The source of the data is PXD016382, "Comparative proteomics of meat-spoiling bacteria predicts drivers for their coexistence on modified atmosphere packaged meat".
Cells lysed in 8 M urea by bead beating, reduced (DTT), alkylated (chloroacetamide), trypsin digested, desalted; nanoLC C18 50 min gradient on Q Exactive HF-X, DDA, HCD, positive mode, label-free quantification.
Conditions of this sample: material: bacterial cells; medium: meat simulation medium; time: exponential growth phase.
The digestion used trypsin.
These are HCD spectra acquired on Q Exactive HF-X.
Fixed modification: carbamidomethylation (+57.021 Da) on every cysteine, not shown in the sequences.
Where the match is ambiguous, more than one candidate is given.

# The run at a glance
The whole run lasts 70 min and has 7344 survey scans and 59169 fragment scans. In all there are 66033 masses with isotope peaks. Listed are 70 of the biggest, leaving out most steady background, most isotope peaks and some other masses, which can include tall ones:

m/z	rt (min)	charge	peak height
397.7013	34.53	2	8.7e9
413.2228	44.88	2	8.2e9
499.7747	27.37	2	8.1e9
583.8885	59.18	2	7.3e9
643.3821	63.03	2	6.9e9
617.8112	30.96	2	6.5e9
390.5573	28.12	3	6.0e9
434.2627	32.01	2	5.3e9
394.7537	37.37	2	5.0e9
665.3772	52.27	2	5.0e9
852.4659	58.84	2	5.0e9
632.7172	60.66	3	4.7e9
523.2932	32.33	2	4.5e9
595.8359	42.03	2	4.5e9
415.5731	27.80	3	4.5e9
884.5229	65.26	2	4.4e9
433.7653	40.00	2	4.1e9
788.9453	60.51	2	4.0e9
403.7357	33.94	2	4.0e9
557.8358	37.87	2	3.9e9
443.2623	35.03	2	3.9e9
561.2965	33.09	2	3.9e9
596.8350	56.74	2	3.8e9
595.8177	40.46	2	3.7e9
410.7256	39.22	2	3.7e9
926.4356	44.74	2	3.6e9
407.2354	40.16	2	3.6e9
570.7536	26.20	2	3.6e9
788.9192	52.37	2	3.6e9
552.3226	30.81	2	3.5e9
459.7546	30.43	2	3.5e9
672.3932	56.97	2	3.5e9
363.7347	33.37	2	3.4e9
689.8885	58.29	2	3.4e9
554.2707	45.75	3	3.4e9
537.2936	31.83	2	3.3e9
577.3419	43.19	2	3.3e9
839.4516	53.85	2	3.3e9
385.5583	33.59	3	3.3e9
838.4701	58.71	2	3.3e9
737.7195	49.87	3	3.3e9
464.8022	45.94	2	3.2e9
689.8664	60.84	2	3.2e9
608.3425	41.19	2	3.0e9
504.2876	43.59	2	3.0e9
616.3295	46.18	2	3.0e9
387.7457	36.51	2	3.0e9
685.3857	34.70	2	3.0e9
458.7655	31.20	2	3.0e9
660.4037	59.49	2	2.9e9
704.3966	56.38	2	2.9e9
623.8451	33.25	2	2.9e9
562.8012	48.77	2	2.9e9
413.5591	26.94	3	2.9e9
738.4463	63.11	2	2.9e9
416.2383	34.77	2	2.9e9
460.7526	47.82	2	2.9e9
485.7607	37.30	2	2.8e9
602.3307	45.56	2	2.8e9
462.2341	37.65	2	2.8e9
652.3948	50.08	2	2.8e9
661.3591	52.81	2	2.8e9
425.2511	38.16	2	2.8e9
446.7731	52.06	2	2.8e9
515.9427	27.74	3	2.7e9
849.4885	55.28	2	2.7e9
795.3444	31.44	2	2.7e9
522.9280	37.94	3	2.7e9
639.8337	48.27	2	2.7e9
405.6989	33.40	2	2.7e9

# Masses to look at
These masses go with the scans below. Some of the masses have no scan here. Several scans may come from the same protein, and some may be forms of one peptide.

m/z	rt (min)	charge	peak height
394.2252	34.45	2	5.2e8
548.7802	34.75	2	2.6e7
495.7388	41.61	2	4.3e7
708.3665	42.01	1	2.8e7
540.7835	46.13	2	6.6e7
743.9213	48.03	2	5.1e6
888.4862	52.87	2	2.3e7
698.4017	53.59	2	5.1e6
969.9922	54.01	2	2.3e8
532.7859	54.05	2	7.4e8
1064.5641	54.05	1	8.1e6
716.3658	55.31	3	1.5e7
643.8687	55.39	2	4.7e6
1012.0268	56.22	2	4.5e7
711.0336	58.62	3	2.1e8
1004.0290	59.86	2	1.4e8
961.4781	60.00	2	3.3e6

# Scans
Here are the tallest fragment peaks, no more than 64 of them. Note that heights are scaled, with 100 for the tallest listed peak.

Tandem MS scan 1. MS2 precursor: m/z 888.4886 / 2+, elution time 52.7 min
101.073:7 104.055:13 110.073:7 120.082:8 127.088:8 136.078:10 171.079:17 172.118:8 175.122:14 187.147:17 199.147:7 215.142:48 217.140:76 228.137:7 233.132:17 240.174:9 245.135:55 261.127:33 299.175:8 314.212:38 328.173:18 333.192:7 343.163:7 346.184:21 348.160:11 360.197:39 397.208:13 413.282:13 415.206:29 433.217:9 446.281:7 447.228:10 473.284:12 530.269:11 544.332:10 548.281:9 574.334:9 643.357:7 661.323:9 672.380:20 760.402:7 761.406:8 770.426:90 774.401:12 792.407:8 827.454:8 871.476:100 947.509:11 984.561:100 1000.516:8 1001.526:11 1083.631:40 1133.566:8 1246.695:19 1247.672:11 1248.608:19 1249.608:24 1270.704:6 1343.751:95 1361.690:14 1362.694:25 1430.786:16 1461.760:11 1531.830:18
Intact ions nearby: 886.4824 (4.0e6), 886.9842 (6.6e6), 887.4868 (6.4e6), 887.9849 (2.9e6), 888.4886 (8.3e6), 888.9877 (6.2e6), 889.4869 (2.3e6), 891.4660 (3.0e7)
Labelled peaks: y1 = 175.122; y4 = 544.332; y6 = 770.426; y7 = 871.476; y8 = 984.561; y9 = 1083.631; y10 = 1246.695; y11 = 1343.751; y11²⁺ = 672.380; y12 = 1430.786; y13 = 1531.830; b2 = 245.135; b3 = 346.184; b4 = 433.217; b5 = 530.269; b7 = 792.407; b3-H2O = 328.173; b4-H2O = 415.206; b7-H2O = 774.401; a2 = 217.140; int PY-CO = 233.132; int PY = 261.127; int SPY = 348.160; int PYV = 360.197; int SPYV = 447.228; int PYVI = 473.284; int PYVIT = 574.334; imm. Q = 101.073; imm. M = 104.055; imm. Y = 136.078
Call: MITSPYVITPEQLQR
Chance of being right: 0.99
Further peaks fit a co-eluting peptide: TLVVIDDASVNAEISAR (2+, m/z 886.99): b2 = 215.142; b3 = 314.212; y3 = 333.192; b4 = 413.282; y4 = 446.281; y7 = 760.402

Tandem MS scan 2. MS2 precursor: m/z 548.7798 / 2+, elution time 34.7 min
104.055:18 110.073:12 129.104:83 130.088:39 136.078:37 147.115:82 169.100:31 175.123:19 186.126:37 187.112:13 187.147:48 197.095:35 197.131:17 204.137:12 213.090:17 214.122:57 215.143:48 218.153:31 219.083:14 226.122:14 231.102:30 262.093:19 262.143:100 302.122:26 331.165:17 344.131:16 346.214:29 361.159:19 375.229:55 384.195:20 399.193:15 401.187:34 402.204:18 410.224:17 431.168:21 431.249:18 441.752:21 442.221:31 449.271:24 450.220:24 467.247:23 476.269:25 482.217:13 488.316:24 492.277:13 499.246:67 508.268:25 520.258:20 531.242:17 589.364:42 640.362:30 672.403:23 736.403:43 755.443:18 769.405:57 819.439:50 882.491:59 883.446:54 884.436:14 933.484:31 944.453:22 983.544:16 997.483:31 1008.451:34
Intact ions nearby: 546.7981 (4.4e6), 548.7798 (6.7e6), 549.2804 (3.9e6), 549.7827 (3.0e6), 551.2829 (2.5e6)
Labelled peaks: y1 = 147.115; y2 = 262.143; y3 = 375.229; y4 = 488.316; y5 = 589.364; y6 = 736.403; y7 = 883.446; y7²⁺ = 442.221; y8 = 997.483; y8²⁺ = 499.246; b2 = 214.122; b3 = 361.159; y1-H2O = 129.104; y1-NH3 = 130.088; y6-CH4SO = 672.403; y7-CH4SO = 819.439; y7-CH4SO²⁺ = 410.224; y8-CH4SO = 933.484; y8-CH4SO²⁺ = 467.247; b2-NH3 = 197.095; b3-NH3 = 344.131; a2 = 186.126; imm. M = 104.055
Call: VNM[+15.9949]M[+15.9949]TLLDK
Chance of being right: 0.99
Further peaks fit a co-eluting peptide: LTIENTHLR (2+, m/z 548.82): y1 = 175.123; b2 = 215.143; y5 = 640.362; y6 = 769.405; y7 = 882.491; y8 = 983.544

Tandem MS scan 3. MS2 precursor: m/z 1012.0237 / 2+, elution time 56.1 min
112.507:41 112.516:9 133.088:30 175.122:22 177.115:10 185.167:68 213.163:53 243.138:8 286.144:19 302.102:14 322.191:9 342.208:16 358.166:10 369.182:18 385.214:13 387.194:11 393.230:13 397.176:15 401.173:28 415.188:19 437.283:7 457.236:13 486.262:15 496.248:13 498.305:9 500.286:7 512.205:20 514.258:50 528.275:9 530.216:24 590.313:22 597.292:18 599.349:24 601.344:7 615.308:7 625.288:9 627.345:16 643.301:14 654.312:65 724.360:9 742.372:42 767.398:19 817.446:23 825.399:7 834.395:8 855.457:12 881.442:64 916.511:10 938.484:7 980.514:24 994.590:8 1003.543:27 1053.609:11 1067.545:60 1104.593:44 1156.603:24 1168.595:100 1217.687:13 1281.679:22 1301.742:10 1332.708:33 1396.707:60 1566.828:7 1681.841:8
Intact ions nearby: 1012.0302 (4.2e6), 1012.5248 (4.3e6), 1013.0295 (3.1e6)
Labelled peaks: y1 = 175.122; y2 = 322.191; y3 = 393.230; y5 = 597.292; y6 = 654.312; y7 = 767.398; y8 = 881.442; y9 = 980.514; y10 = 1067.545; y11 = 1168.595; y12 = 1281.679; y13 = 1396.707; y15 = 1566.828; y16 = 1681.841; b2 = 213.163; b3 = 342.208; b4 = 457.236; b5 = 514.258; b6 = 627.345; b7 = 742.372; b8 = 855.457; y6-CH4SO = 590.313; y8-CH4SO = 817.446; y9-CH4SO = 916.511; y10-CH4SO = 1003.543; y11-CH4SO = 1104.593; y12-CH4SO = 1217.687; y13-CH4SO = 1332.708; b5-H2O = 496.248; b7-H2O = 724.360; a2 = 185.167; a5 = 486.262; a6 = 599.349; int IE = 243.138; int DGI = 286.144; int EDG = 302.102; int IED = 358.166; int DGID = 401.173; int IEDG = 415.188
Call: VIEDGIDITSVNIGGM[+15.9949]AFR
Chance of being right: 0.99

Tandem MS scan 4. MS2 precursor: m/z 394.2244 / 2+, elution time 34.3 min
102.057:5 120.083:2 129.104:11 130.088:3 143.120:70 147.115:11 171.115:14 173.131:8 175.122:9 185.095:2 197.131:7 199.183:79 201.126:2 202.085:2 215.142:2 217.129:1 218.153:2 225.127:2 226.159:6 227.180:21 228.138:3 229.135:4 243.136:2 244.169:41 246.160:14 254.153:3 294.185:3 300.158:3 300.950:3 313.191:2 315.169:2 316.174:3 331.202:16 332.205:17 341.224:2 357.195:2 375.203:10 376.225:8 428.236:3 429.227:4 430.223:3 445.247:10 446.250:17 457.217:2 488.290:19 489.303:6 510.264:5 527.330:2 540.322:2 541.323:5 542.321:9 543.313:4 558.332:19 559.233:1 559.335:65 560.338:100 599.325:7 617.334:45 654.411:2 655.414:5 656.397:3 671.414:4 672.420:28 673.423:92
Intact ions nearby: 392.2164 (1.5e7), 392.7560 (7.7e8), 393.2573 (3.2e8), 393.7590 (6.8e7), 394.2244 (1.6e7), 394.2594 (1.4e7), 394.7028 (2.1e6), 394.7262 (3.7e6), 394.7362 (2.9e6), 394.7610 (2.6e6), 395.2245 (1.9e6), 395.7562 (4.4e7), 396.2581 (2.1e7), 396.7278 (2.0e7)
Labelled peaks: y1 = 175.122; y2 = 246.160; y3 = 375.203; y4 = 488.290; y5 = 617.334; b2 = 171.115; b3 = 300.158; y2-NH3 = 229.135; y3-H2O = 357.195; y5-H2O = 599.325; a2 = 143.120; imm. E = 102.057
Call: GIELEAR
Chance of being right: 0.80

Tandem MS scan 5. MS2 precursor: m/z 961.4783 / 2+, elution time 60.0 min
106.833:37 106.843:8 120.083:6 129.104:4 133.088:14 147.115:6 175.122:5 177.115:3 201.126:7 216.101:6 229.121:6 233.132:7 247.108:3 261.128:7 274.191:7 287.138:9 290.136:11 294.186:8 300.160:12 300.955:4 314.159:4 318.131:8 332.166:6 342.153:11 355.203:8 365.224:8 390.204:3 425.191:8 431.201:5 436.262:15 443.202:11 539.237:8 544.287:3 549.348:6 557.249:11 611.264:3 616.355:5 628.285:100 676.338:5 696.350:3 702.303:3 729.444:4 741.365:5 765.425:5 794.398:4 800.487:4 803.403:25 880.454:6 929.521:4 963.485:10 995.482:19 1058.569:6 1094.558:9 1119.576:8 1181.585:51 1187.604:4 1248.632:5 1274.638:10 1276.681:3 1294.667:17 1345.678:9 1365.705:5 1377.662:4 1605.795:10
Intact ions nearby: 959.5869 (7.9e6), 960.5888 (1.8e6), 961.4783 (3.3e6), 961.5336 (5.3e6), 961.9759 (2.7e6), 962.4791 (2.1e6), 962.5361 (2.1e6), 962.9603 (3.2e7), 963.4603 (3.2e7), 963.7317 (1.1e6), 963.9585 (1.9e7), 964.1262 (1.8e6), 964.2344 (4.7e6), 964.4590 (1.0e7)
Labelled peaks: y1 = 147.115; y2 = 294.186; y3 = 365.224; y4 = 436.262; y5 = 549.348; y7 = 765.425; y8 = 880.454; y9 = 995.482; y10 = 1094.558; y11 = 1181.585; y12 = 1294.667; y13 = 1365.705; b3 = 342.153; b4 = 443.202; b5 = 557.249; b6 = 628.285; b7 = 741.365; y1-H2O = 129.104; b4-H2O = 425.191; b5-H2O = 539.237; b6-NH3 = 611.264; a3 = 314.159; int VT = 201.126; int TN = 216.101; int DI = 229.121; int TNA = 287.138; int DIA = 300.160; int MVT = 332.166; imm. F = 120.083
Call: [-17.0265]-QMVTNAISVDDTDIAAFK
Chance of being right: 0.99
Further peaks fit a co-eluting peptide: MWPYASEEEALNDVLR (2+, m/z 961.96): y1 = 175.122; b2 = 318.131; y5 = 616.355; y8 = 929.521; y9 = 1058.569; y10 = 1187.604; y11 = 1274.638; y12 = 1345.678; y14 = 1605.795

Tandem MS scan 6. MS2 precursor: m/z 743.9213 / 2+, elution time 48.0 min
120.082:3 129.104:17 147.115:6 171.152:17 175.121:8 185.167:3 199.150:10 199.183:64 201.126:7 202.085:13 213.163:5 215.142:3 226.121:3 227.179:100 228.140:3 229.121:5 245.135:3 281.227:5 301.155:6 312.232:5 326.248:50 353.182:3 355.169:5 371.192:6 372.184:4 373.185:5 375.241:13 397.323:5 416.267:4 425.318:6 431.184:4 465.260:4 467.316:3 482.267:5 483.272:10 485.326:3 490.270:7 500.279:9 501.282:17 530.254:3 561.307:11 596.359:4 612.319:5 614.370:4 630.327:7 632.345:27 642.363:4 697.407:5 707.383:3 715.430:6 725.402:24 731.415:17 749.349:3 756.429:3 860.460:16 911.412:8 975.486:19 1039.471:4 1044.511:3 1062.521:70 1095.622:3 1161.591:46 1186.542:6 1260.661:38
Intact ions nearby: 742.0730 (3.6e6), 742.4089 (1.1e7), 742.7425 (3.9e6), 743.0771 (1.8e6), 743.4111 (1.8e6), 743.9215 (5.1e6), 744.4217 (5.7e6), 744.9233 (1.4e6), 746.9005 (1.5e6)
Labelled peaks: y1 = 175.121; y3 = 375.241; y4 = 490.270; y5 = 561.307; y6 = 632.345; y7 = 731.415; y8 = 860.460; y9 = 975.486; y10 = 1062.521; y11 = 1161.591; y12 = 1260.661; b2 = 227.179; b3 = 326.248; b4 = 425.318; b7 = 756.429; y10-H2O = 1044.511; a2 = 199.183; a4 = 397.323; int IV-CO = 185.167; int TV = 201.126; int IV = 213.163; int EV = 229.121; int IVV = 312.232; int VSDE = 431.184
Call: IIVVSDEVAADTVR
Chance of being right: 0.99

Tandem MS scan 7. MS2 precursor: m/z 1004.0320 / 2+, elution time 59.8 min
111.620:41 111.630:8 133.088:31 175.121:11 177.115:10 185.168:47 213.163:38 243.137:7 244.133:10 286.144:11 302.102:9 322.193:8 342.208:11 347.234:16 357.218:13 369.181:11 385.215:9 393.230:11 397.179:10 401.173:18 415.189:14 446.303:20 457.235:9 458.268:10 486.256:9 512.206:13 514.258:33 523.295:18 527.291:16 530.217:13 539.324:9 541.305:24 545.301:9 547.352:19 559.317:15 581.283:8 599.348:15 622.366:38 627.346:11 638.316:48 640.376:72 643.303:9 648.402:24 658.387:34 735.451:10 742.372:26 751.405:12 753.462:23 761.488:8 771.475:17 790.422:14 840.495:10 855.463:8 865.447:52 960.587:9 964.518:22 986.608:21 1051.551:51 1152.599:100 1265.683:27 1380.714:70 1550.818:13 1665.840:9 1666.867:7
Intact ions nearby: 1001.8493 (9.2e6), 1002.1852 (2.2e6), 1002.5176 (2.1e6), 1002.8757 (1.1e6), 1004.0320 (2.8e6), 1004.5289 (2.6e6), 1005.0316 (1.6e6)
Against scan 3, this peptide measures about 15.98 Da lighter. Shared peaks include that scan's b4, b5, b6, b7, b8, y1, y2 and y3. Moved by the same mass: that scan's y6 to 638.316, y7 to 751.405, y8 to 865.447, y9 to 964.518, y10 to 1051.551.
Labelled peaks: y1 = 175.121; y2 = 322.193; y3 = 393.230; y6 = 638.316; y7 = 751.405; y8 = 865.447; y9 = 964.518; y10 = 1051.551; y11 = 1152.599; y12 = 1265.683; y13 = 1380.714; y15 = 1550.818; y16 = 1665.840; b2 = 213.163; b3 = 342.208; b4 = 457.235; b5 = 514.258; b6 = 627.346; b7 = 742.372; b8 = 855.463; a2 = 185.168; a6 = 599.348; int IE = 243.137; int DGI = 286.144; int EDG = 302.102; int DGID = 401.173; int IEDG = 415.189
Call: VIEDGIDITSVNIGGMAFR
Chance of being right: 0.99

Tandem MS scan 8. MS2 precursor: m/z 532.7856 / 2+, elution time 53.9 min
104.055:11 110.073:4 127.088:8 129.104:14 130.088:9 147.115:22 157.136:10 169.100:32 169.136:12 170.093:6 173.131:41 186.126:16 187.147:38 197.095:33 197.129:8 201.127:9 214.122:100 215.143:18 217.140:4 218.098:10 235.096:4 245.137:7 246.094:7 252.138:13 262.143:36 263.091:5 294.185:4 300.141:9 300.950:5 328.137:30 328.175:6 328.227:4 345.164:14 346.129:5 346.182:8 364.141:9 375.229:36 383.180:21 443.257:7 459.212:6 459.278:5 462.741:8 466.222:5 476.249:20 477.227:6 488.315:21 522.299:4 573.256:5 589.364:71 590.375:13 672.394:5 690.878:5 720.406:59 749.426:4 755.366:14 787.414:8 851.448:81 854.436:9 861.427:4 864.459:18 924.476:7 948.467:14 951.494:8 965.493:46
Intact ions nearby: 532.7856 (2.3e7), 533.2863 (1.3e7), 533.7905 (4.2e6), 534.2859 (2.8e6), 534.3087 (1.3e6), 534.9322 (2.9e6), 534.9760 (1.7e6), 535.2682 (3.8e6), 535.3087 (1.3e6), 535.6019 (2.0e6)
Compared with scan 2, this peptide measures about 31.99 Da lighter. Recurring here: that scan's b2, y1, y2, y3, y4 and y5. Shifted by that mass: that scan's y7 to 851.448, y8 to 965.493.
Labelled peaks: y1 = 147.115; y2 = 262.143; y3 = 375.229; y4 = 488.315; y5 = 589.364; y6 = 720.406; y7 = 851.448; y8 = 965.493; b2 = 214.122; b3 = 345.164; y1-H2O = 129.104; y1-NH3 = 130.088; y8-NH3 = 948.467; b2-NH3 = 197.095; b3-NH3 = 328.137; a2 = 186.126; int TL-CO = 187.147; int TL = 215.143; int NM-CO = 218.098; int MM-CO = 235.096; int NM = 246.094; int MM = 263.091; int MTL-H2O = 328.175; int TLL = 328.227; int MMT-H2O = 346.129; int MTL = 346.182; int MMT = 364.141; int TLLD = 443.257; int MMTL = 477.227; imm. M = 104.055
Call: VNMMTLLDK
Chance of being right: 0.99

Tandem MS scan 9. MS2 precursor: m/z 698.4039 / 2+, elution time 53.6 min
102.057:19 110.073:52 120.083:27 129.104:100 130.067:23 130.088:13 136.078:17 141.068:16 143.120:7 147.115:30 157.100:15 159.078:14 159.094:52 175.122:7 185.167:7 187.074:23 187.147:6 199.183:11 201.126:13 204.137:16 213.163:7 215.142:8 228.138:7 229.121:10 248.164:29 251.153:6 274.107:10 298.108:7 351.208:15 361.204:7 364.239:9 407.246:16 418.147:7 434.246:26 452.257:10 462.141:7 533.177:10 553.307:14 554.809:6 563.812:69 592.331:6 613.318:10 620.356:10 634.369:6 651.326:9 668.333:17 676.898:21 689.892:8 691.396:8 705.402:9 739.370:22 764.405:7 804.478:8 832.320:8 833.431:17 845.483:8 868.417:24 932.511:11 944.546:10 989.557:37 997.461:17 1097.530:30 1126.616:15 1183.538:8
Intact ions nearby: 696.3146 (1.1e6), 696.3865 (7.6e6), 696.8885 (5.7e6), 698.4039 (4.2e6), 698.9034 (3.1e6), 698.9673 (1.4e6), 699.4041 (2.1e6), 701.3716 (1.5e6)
Labelled peaks: y1 = 147.115; y2 = 248.164; y3 = 434.246; y5 = 634.369; y6 = 705.402; y7 = 804.478; y9 = 989.557; y10 = 1126.616; y10²⁺ = 563.812; y11²⁺ = 620.356; b1 = 157.100; b3 = 407.246; b5 = 592.331; b6 = 691.396; y1-NH3 = 130.088; y10-H2O²⁺ = 554.809; b9-H2O = 944.546; a1 = 129.104; parent-NH3²⁺ = 689.892; int TV = 201.126; int QV = 228.138; int IH = 251.153; imm. H = 110.073; imm. W = 159.094
Call: [+43.0058]-LIHGQVATVWTK
Chance of being right: 0.90

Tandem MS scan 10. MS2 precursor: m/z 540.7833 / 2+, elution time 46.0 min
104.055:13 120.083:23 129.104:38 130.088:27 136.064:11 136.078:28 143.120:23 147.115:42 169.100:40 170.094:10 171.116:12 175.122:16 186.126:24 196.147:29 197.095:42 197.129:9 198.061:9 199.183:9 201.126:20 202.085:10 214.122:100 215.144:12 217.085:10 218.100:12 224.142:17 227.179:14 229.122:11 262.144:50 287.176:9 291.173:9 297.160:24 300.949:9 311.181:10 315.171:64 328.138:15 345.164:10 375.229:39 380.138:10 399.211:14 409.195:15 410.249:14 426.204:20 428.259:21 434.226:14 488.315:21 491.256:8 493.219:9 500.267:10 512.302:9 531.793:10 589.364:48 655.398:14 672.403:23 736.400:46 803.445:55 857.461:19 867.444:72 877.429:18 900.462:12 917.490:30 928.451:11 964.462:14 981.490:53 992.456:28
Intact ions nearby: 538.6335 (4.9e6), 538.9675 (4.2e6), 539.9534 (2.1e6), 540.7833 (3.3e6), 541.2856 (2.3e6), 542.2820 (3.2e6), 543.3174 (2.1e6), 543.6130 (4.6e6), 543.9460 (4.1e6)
Against scan 2, this peptide measures about 15.99 Da lighter. Shared peaks include that scan's b2, y1, y2, y3, y4, y5 and y6. Shifted by that mass, divided by the ion's charge: scan 2's b3 to 345.164, y7 to 867.444, y7²⁺ to 434.226, y8 to 981.490.
Labelled peaks: y1 = 147.115; y2 = 262.144; y3 = 375.229; y4 = 488.315; y5 = 589.364; y6 = 736.400; y7 = 867.444; y7²⁺ = 434.226; y8 = 981.490; b2 = 214.122; b3 = 345.164; y1-H2O = 129.104; y1-NH3 = 130.088; y6-CH4SO = 672.403; y7-CH4SO = 803.445; y8-CH4SO = 917.490; y8-NH3 = 964.462; b2-NH3 = 197.095; b3-NH3 = 328.138; a2 = 186.126; int TL-H2O = 197.129; int LL-CO = 199.183; int LD-CO = 201.126; int TL = 215.144; int LL = 227.179; int LD = 229.122; int MM[+15.9949]T = 380.138; int MM[+15.9949]TL = 493.219; imm. M = 104.055
Call: VNMM[+15.9949]TLLDK
Chance of being right: 0.99

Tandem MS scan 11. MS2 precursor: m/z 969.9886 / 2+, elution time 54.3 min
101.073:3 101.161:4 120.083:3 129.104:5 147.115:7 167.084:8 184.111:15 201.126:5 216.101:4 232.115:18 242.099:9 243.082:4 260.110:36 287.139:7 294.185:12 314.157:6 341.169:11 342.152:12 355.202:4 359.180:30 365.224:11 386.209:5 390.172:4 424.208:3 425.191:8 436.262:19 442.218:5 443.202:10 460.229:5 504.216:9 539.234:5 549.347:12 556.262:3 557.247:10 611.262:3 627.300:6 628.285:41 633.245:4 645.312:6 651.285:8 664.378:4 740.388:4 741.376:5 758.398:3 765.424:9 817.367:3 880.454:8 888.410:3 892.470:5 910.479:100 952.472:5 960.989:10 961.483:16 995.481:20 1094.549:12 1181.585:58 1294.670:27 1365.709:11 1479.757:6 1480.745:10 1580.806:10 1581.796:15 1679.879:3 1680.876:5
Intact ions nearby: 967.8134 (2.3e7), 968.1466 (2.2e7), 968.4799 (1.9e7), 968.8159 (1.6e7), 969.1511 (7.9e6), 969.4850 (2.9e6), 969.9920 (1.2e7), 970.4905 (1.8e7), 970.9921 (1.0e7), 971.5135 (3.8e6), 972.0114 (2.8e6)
Relative to scan 5, the neutral mass is about 17.02 Da heavier. Shared peaks include that scan's y5, y7, y8, y9, y10, y11, y12 and y13. Moved by the same mass: scan 5's b3 to 359.180, b4 to 460.229, b6 to 645.312, b7 to 758.398.
Labelled peaks: y1 = 147.115; y2 = 294.185; y3 = 365.224; y4 = 436.262; y5 = 549.347; y6 = 664.378; y7 = 765.424; y8 = 880.454; y9 = 995.481; y10 = 1094.549; y11 = 1181.585; y12 = 1294.670; y13 = 1365.709; y14 = 1479.757; y15 = 1580.806; y16 = 1679.879; b2 = 260.110; b3 = 359.180; b4 = 460.229; b6 = 645.312; b7 = 758.398; y1-H2O = 129.104; b2-H2O = 242.099; b2-NH3 = 243.082; b3-H2O = 341.169; b3-NH3 = 342.152; b4-H2O = 442.218; b4-NH3 = 443.202; b5-H2O = 556.262; b5-NH3 = 557.247; b6-H2O = 627.300; b6-NH3 = 628.285; b7-H2O = 740.388; b7-NH3 = 741.376; a1 = 101.073; a2 = 232.115; parent-H2O²⁺ = 960.989; parent-NH3²⁺ = 961.483; int VT = 201.126; int TN = 216.101; int TNA = 287.139; int VTNA = 386.209; imm. F = 120.083; y15+i = 1581.796; y16+i = 1680.876
Call: QMVTNAISVDDTDIAAFK
Chance of being right: 0.99

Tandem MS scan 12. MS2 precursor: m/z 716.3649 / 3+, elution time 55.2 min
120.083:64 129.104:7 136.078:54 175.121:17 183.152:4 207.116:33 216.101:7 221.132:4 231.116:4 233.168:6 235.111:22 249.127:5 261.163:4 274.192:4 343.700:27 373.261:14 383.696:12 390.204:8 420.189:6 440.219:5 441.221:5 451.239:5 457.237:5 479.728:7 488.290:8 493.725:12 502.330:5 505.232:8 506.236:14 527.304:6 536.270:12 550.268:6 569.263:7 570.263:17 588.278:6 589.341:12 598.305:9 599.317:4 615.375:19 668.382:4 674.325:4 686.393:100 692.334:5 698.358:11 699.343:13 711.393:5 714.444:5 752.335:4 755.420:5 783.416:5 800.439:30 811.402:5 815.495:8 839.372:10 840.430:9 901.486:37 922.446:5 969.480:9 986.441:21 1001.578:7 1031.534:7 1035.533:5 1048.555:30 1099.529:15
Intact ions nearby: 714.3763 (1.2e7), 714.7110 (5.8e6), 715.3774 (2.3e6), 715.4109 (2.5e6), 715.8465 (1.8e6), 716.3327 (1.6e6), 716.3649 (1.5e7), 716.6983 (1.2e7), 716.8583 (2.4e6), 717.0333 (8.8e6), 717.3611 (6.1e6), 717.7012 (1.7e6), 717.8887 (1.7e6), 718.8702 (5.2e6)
Labelled peaks: y1 = 175.121; y2 = 274.192; y3 = 373.261; y4 = 488.290; y5 = 589.341; y6 = 686.393; y6²⁺ = 343.700; y7 = 800.439; y8 = 901.486; y9 = 1048.555; b2 = 235.111; b6 = 692.334; b7 = 839.372; b7²⁺ = 420.189; b8 = 986.441; b8²⁺ = 493.725; b9 = 1099.529; b9²⁺ = 550.268; b11²⁺ = 674.325; y6-H2O = 668.382; y7-NH3 = 783.416; y9-NH3 = 1031.534; b8-CH4SO = 922.446; b9-CH4SO = 1035.533; a2 = 207.116; int TN = 216.101; int FT-CO = 221.132; int FT-H2O = 231.116; int FL-CO = 233.168; int FT = 249.127; int FL = 261.163; imm. F = 120.083; imm. Y = 136.078
Call: YADDKVM[+15.9949]FLFTNPTDVVR
Chance of being right: 0.99
Further peaks fit a co-eluting peptide: EGFQEEIFFER (2+, m/z 715.84): y3 = 451.239; y4 = 598.305; y5 = 711.393; y7 = 969.480

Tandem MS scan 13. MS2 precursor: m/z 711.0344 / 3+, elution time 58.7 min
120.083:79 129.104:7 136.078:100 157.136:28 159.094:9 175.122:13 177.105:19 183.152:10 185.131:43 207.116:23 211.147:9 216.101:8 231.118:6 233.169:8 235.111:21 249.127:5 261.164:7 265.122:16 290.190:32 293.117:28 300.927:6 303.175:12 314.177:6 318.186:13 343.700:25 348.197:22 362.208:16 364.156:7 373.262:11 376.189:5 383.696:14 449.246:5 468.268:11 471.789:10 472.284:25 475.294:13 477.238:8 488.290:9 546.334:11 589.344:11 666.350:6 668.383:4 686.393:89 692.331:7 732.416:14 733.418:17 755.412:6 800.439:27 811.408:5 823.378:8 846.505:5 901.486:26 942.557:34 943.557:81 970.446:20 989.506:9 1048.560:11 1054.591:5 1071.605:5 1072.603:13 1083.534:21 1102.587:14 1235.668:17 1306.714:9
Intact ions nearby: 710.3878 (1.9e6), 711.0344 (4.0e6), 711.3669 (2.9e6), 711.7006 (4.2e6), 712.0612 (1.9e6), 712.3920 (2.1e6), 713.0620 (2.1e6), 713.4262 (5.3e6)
Against scan 12, this peptide measures about 15.99 Da lighter. Recurring here: that scan's y3, y4, y5, y6, y6²⁺, y7, y8 and y9. Moved by the same mass: that scan's b7 to 823.378, b8 to 970.446, b9 to 1083.534.
Labelled peaks: y1 = 175.122; y3 = 373.262; y4 = 488.290; y5 = 589.344; y6 = 686.393; y6²⁺ = 343.700; y7 = 800.439; y8 = 901.486; y9 = 1048.560; b2 = 235.111; b6 = 692.331; b7 = 823.378; b8 = 970.446; b9 = 1083.534; y6-H2O = 668.383; a2 = 207.116; int TN = 216.101; int VM = 231.118; int FL-CO = 233.169; int FT = 249.127; int FL = 261.164; int DVV = 314.177; imm. F = 120.083; imm. Y = 136.078
Call: YADDKVMFLFTNPTDVVR
Chance of being right: 0.99

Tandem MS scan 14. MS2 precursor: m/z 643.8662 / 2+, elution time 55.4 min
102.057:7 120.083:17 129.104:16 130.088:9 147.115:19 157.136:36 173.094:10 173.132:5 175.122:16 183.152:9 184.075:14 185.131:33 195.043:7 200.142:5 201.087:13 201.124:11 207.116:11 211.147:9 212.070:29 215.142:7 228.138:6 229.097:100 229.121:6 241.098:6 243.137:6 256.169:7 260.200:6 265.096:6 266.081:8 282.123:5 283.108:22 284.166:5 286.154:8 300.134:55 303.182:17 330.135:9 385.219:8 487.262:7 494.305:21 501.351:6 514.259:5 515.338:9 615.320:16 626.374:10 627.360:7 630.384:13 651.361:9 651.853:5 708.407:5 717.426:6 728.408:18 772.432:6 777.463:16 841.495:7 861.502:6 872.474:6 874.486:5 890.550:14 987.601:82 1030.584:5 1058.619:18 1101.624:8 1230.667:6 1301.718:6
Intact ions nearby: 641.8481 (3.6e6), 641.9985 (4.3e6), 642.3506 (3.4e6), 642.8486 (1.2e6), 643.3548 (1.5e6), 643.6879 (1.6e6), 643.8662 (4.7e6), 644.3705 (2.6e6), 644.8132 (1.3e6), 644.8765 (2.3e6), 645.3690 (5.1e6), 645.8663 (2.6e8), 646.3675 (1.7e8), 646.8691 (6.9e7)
Labelled peaks: y1 = 147.115; y2 = 260.200; y4 = 501.351; y6 = 777.463; y7 = 890.550; y8 = 987.601; y8²⁺ = 494.305; b2 = 229.097; b3 = 300.134; y1-H2O = 129.104; y1-NH3 = 130.088; b2-NH3 = 212.070; b3-H2O = 282.123; b3-NH3 = 283.108; int PL-CO = 183.152; int PL = 211.147; int PLFE = 487.262; int PLFEQ = 615.320; int PLFEQI = 728.408; imm. E = 102.057; imm. F = 120.083
Call: NNAPLFEQIIK
Chance of being right: 0.99

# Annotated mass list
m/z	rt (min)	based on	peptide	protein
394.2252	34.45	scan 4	GIELEAR (uncertain)	levE, if the peptide is right
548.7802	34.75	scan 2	VNM[+15.9949]M[+15.9949]TLLDK	levE
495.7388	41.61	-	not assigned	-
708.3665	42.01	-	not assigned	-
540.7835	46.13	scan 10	VNMM[+15.9949]TLLDK	levE
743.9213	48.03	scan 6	IIVVSDEVAADTVR	levE
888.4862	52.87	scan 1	MITSPYVITPEQLQR	yqeG
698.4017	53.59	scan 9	[+43.0058]-LIHGQVATVWTK	levE
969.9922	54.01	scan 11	QMVTNAISVDDTDIAAFK	levE
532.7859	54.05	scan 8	VNMMTLLDK	levE
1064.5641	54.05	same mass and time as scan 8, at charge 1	VNMMTLLDK	levE
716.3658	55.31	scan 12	YADDKVM[+15.9949]FLFTNPTDVVR	levE
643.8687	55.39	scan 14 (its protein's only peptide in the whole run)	NNAPLFEQIIK	ytrA (rests on one peptide)
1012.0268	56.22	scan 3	VIEDGIDITSVNIGGM[+15.9949]AFR	levE
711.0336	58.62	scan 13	YADDKVMFLFTNPTDVVR	levE
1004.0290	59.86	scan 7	VIEDGIDITSVNIGGMAFR	levE
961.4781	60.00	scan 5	[-17.0265]-QMVTNAISVDDTDIAAFK	levE

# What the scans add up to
- Scans 2, 3, 5, 6, 7, 8, 9, 10, 11, 12 and 13: 6 peptides of Fructose-specific PTS enzymes: IIB component (levE, A0A2X0QLZ7). These scans cover residues 12-23, 30-43, 74-110, 114-131 and 151-159 of its 161 residues. Scan 4 may belong here too.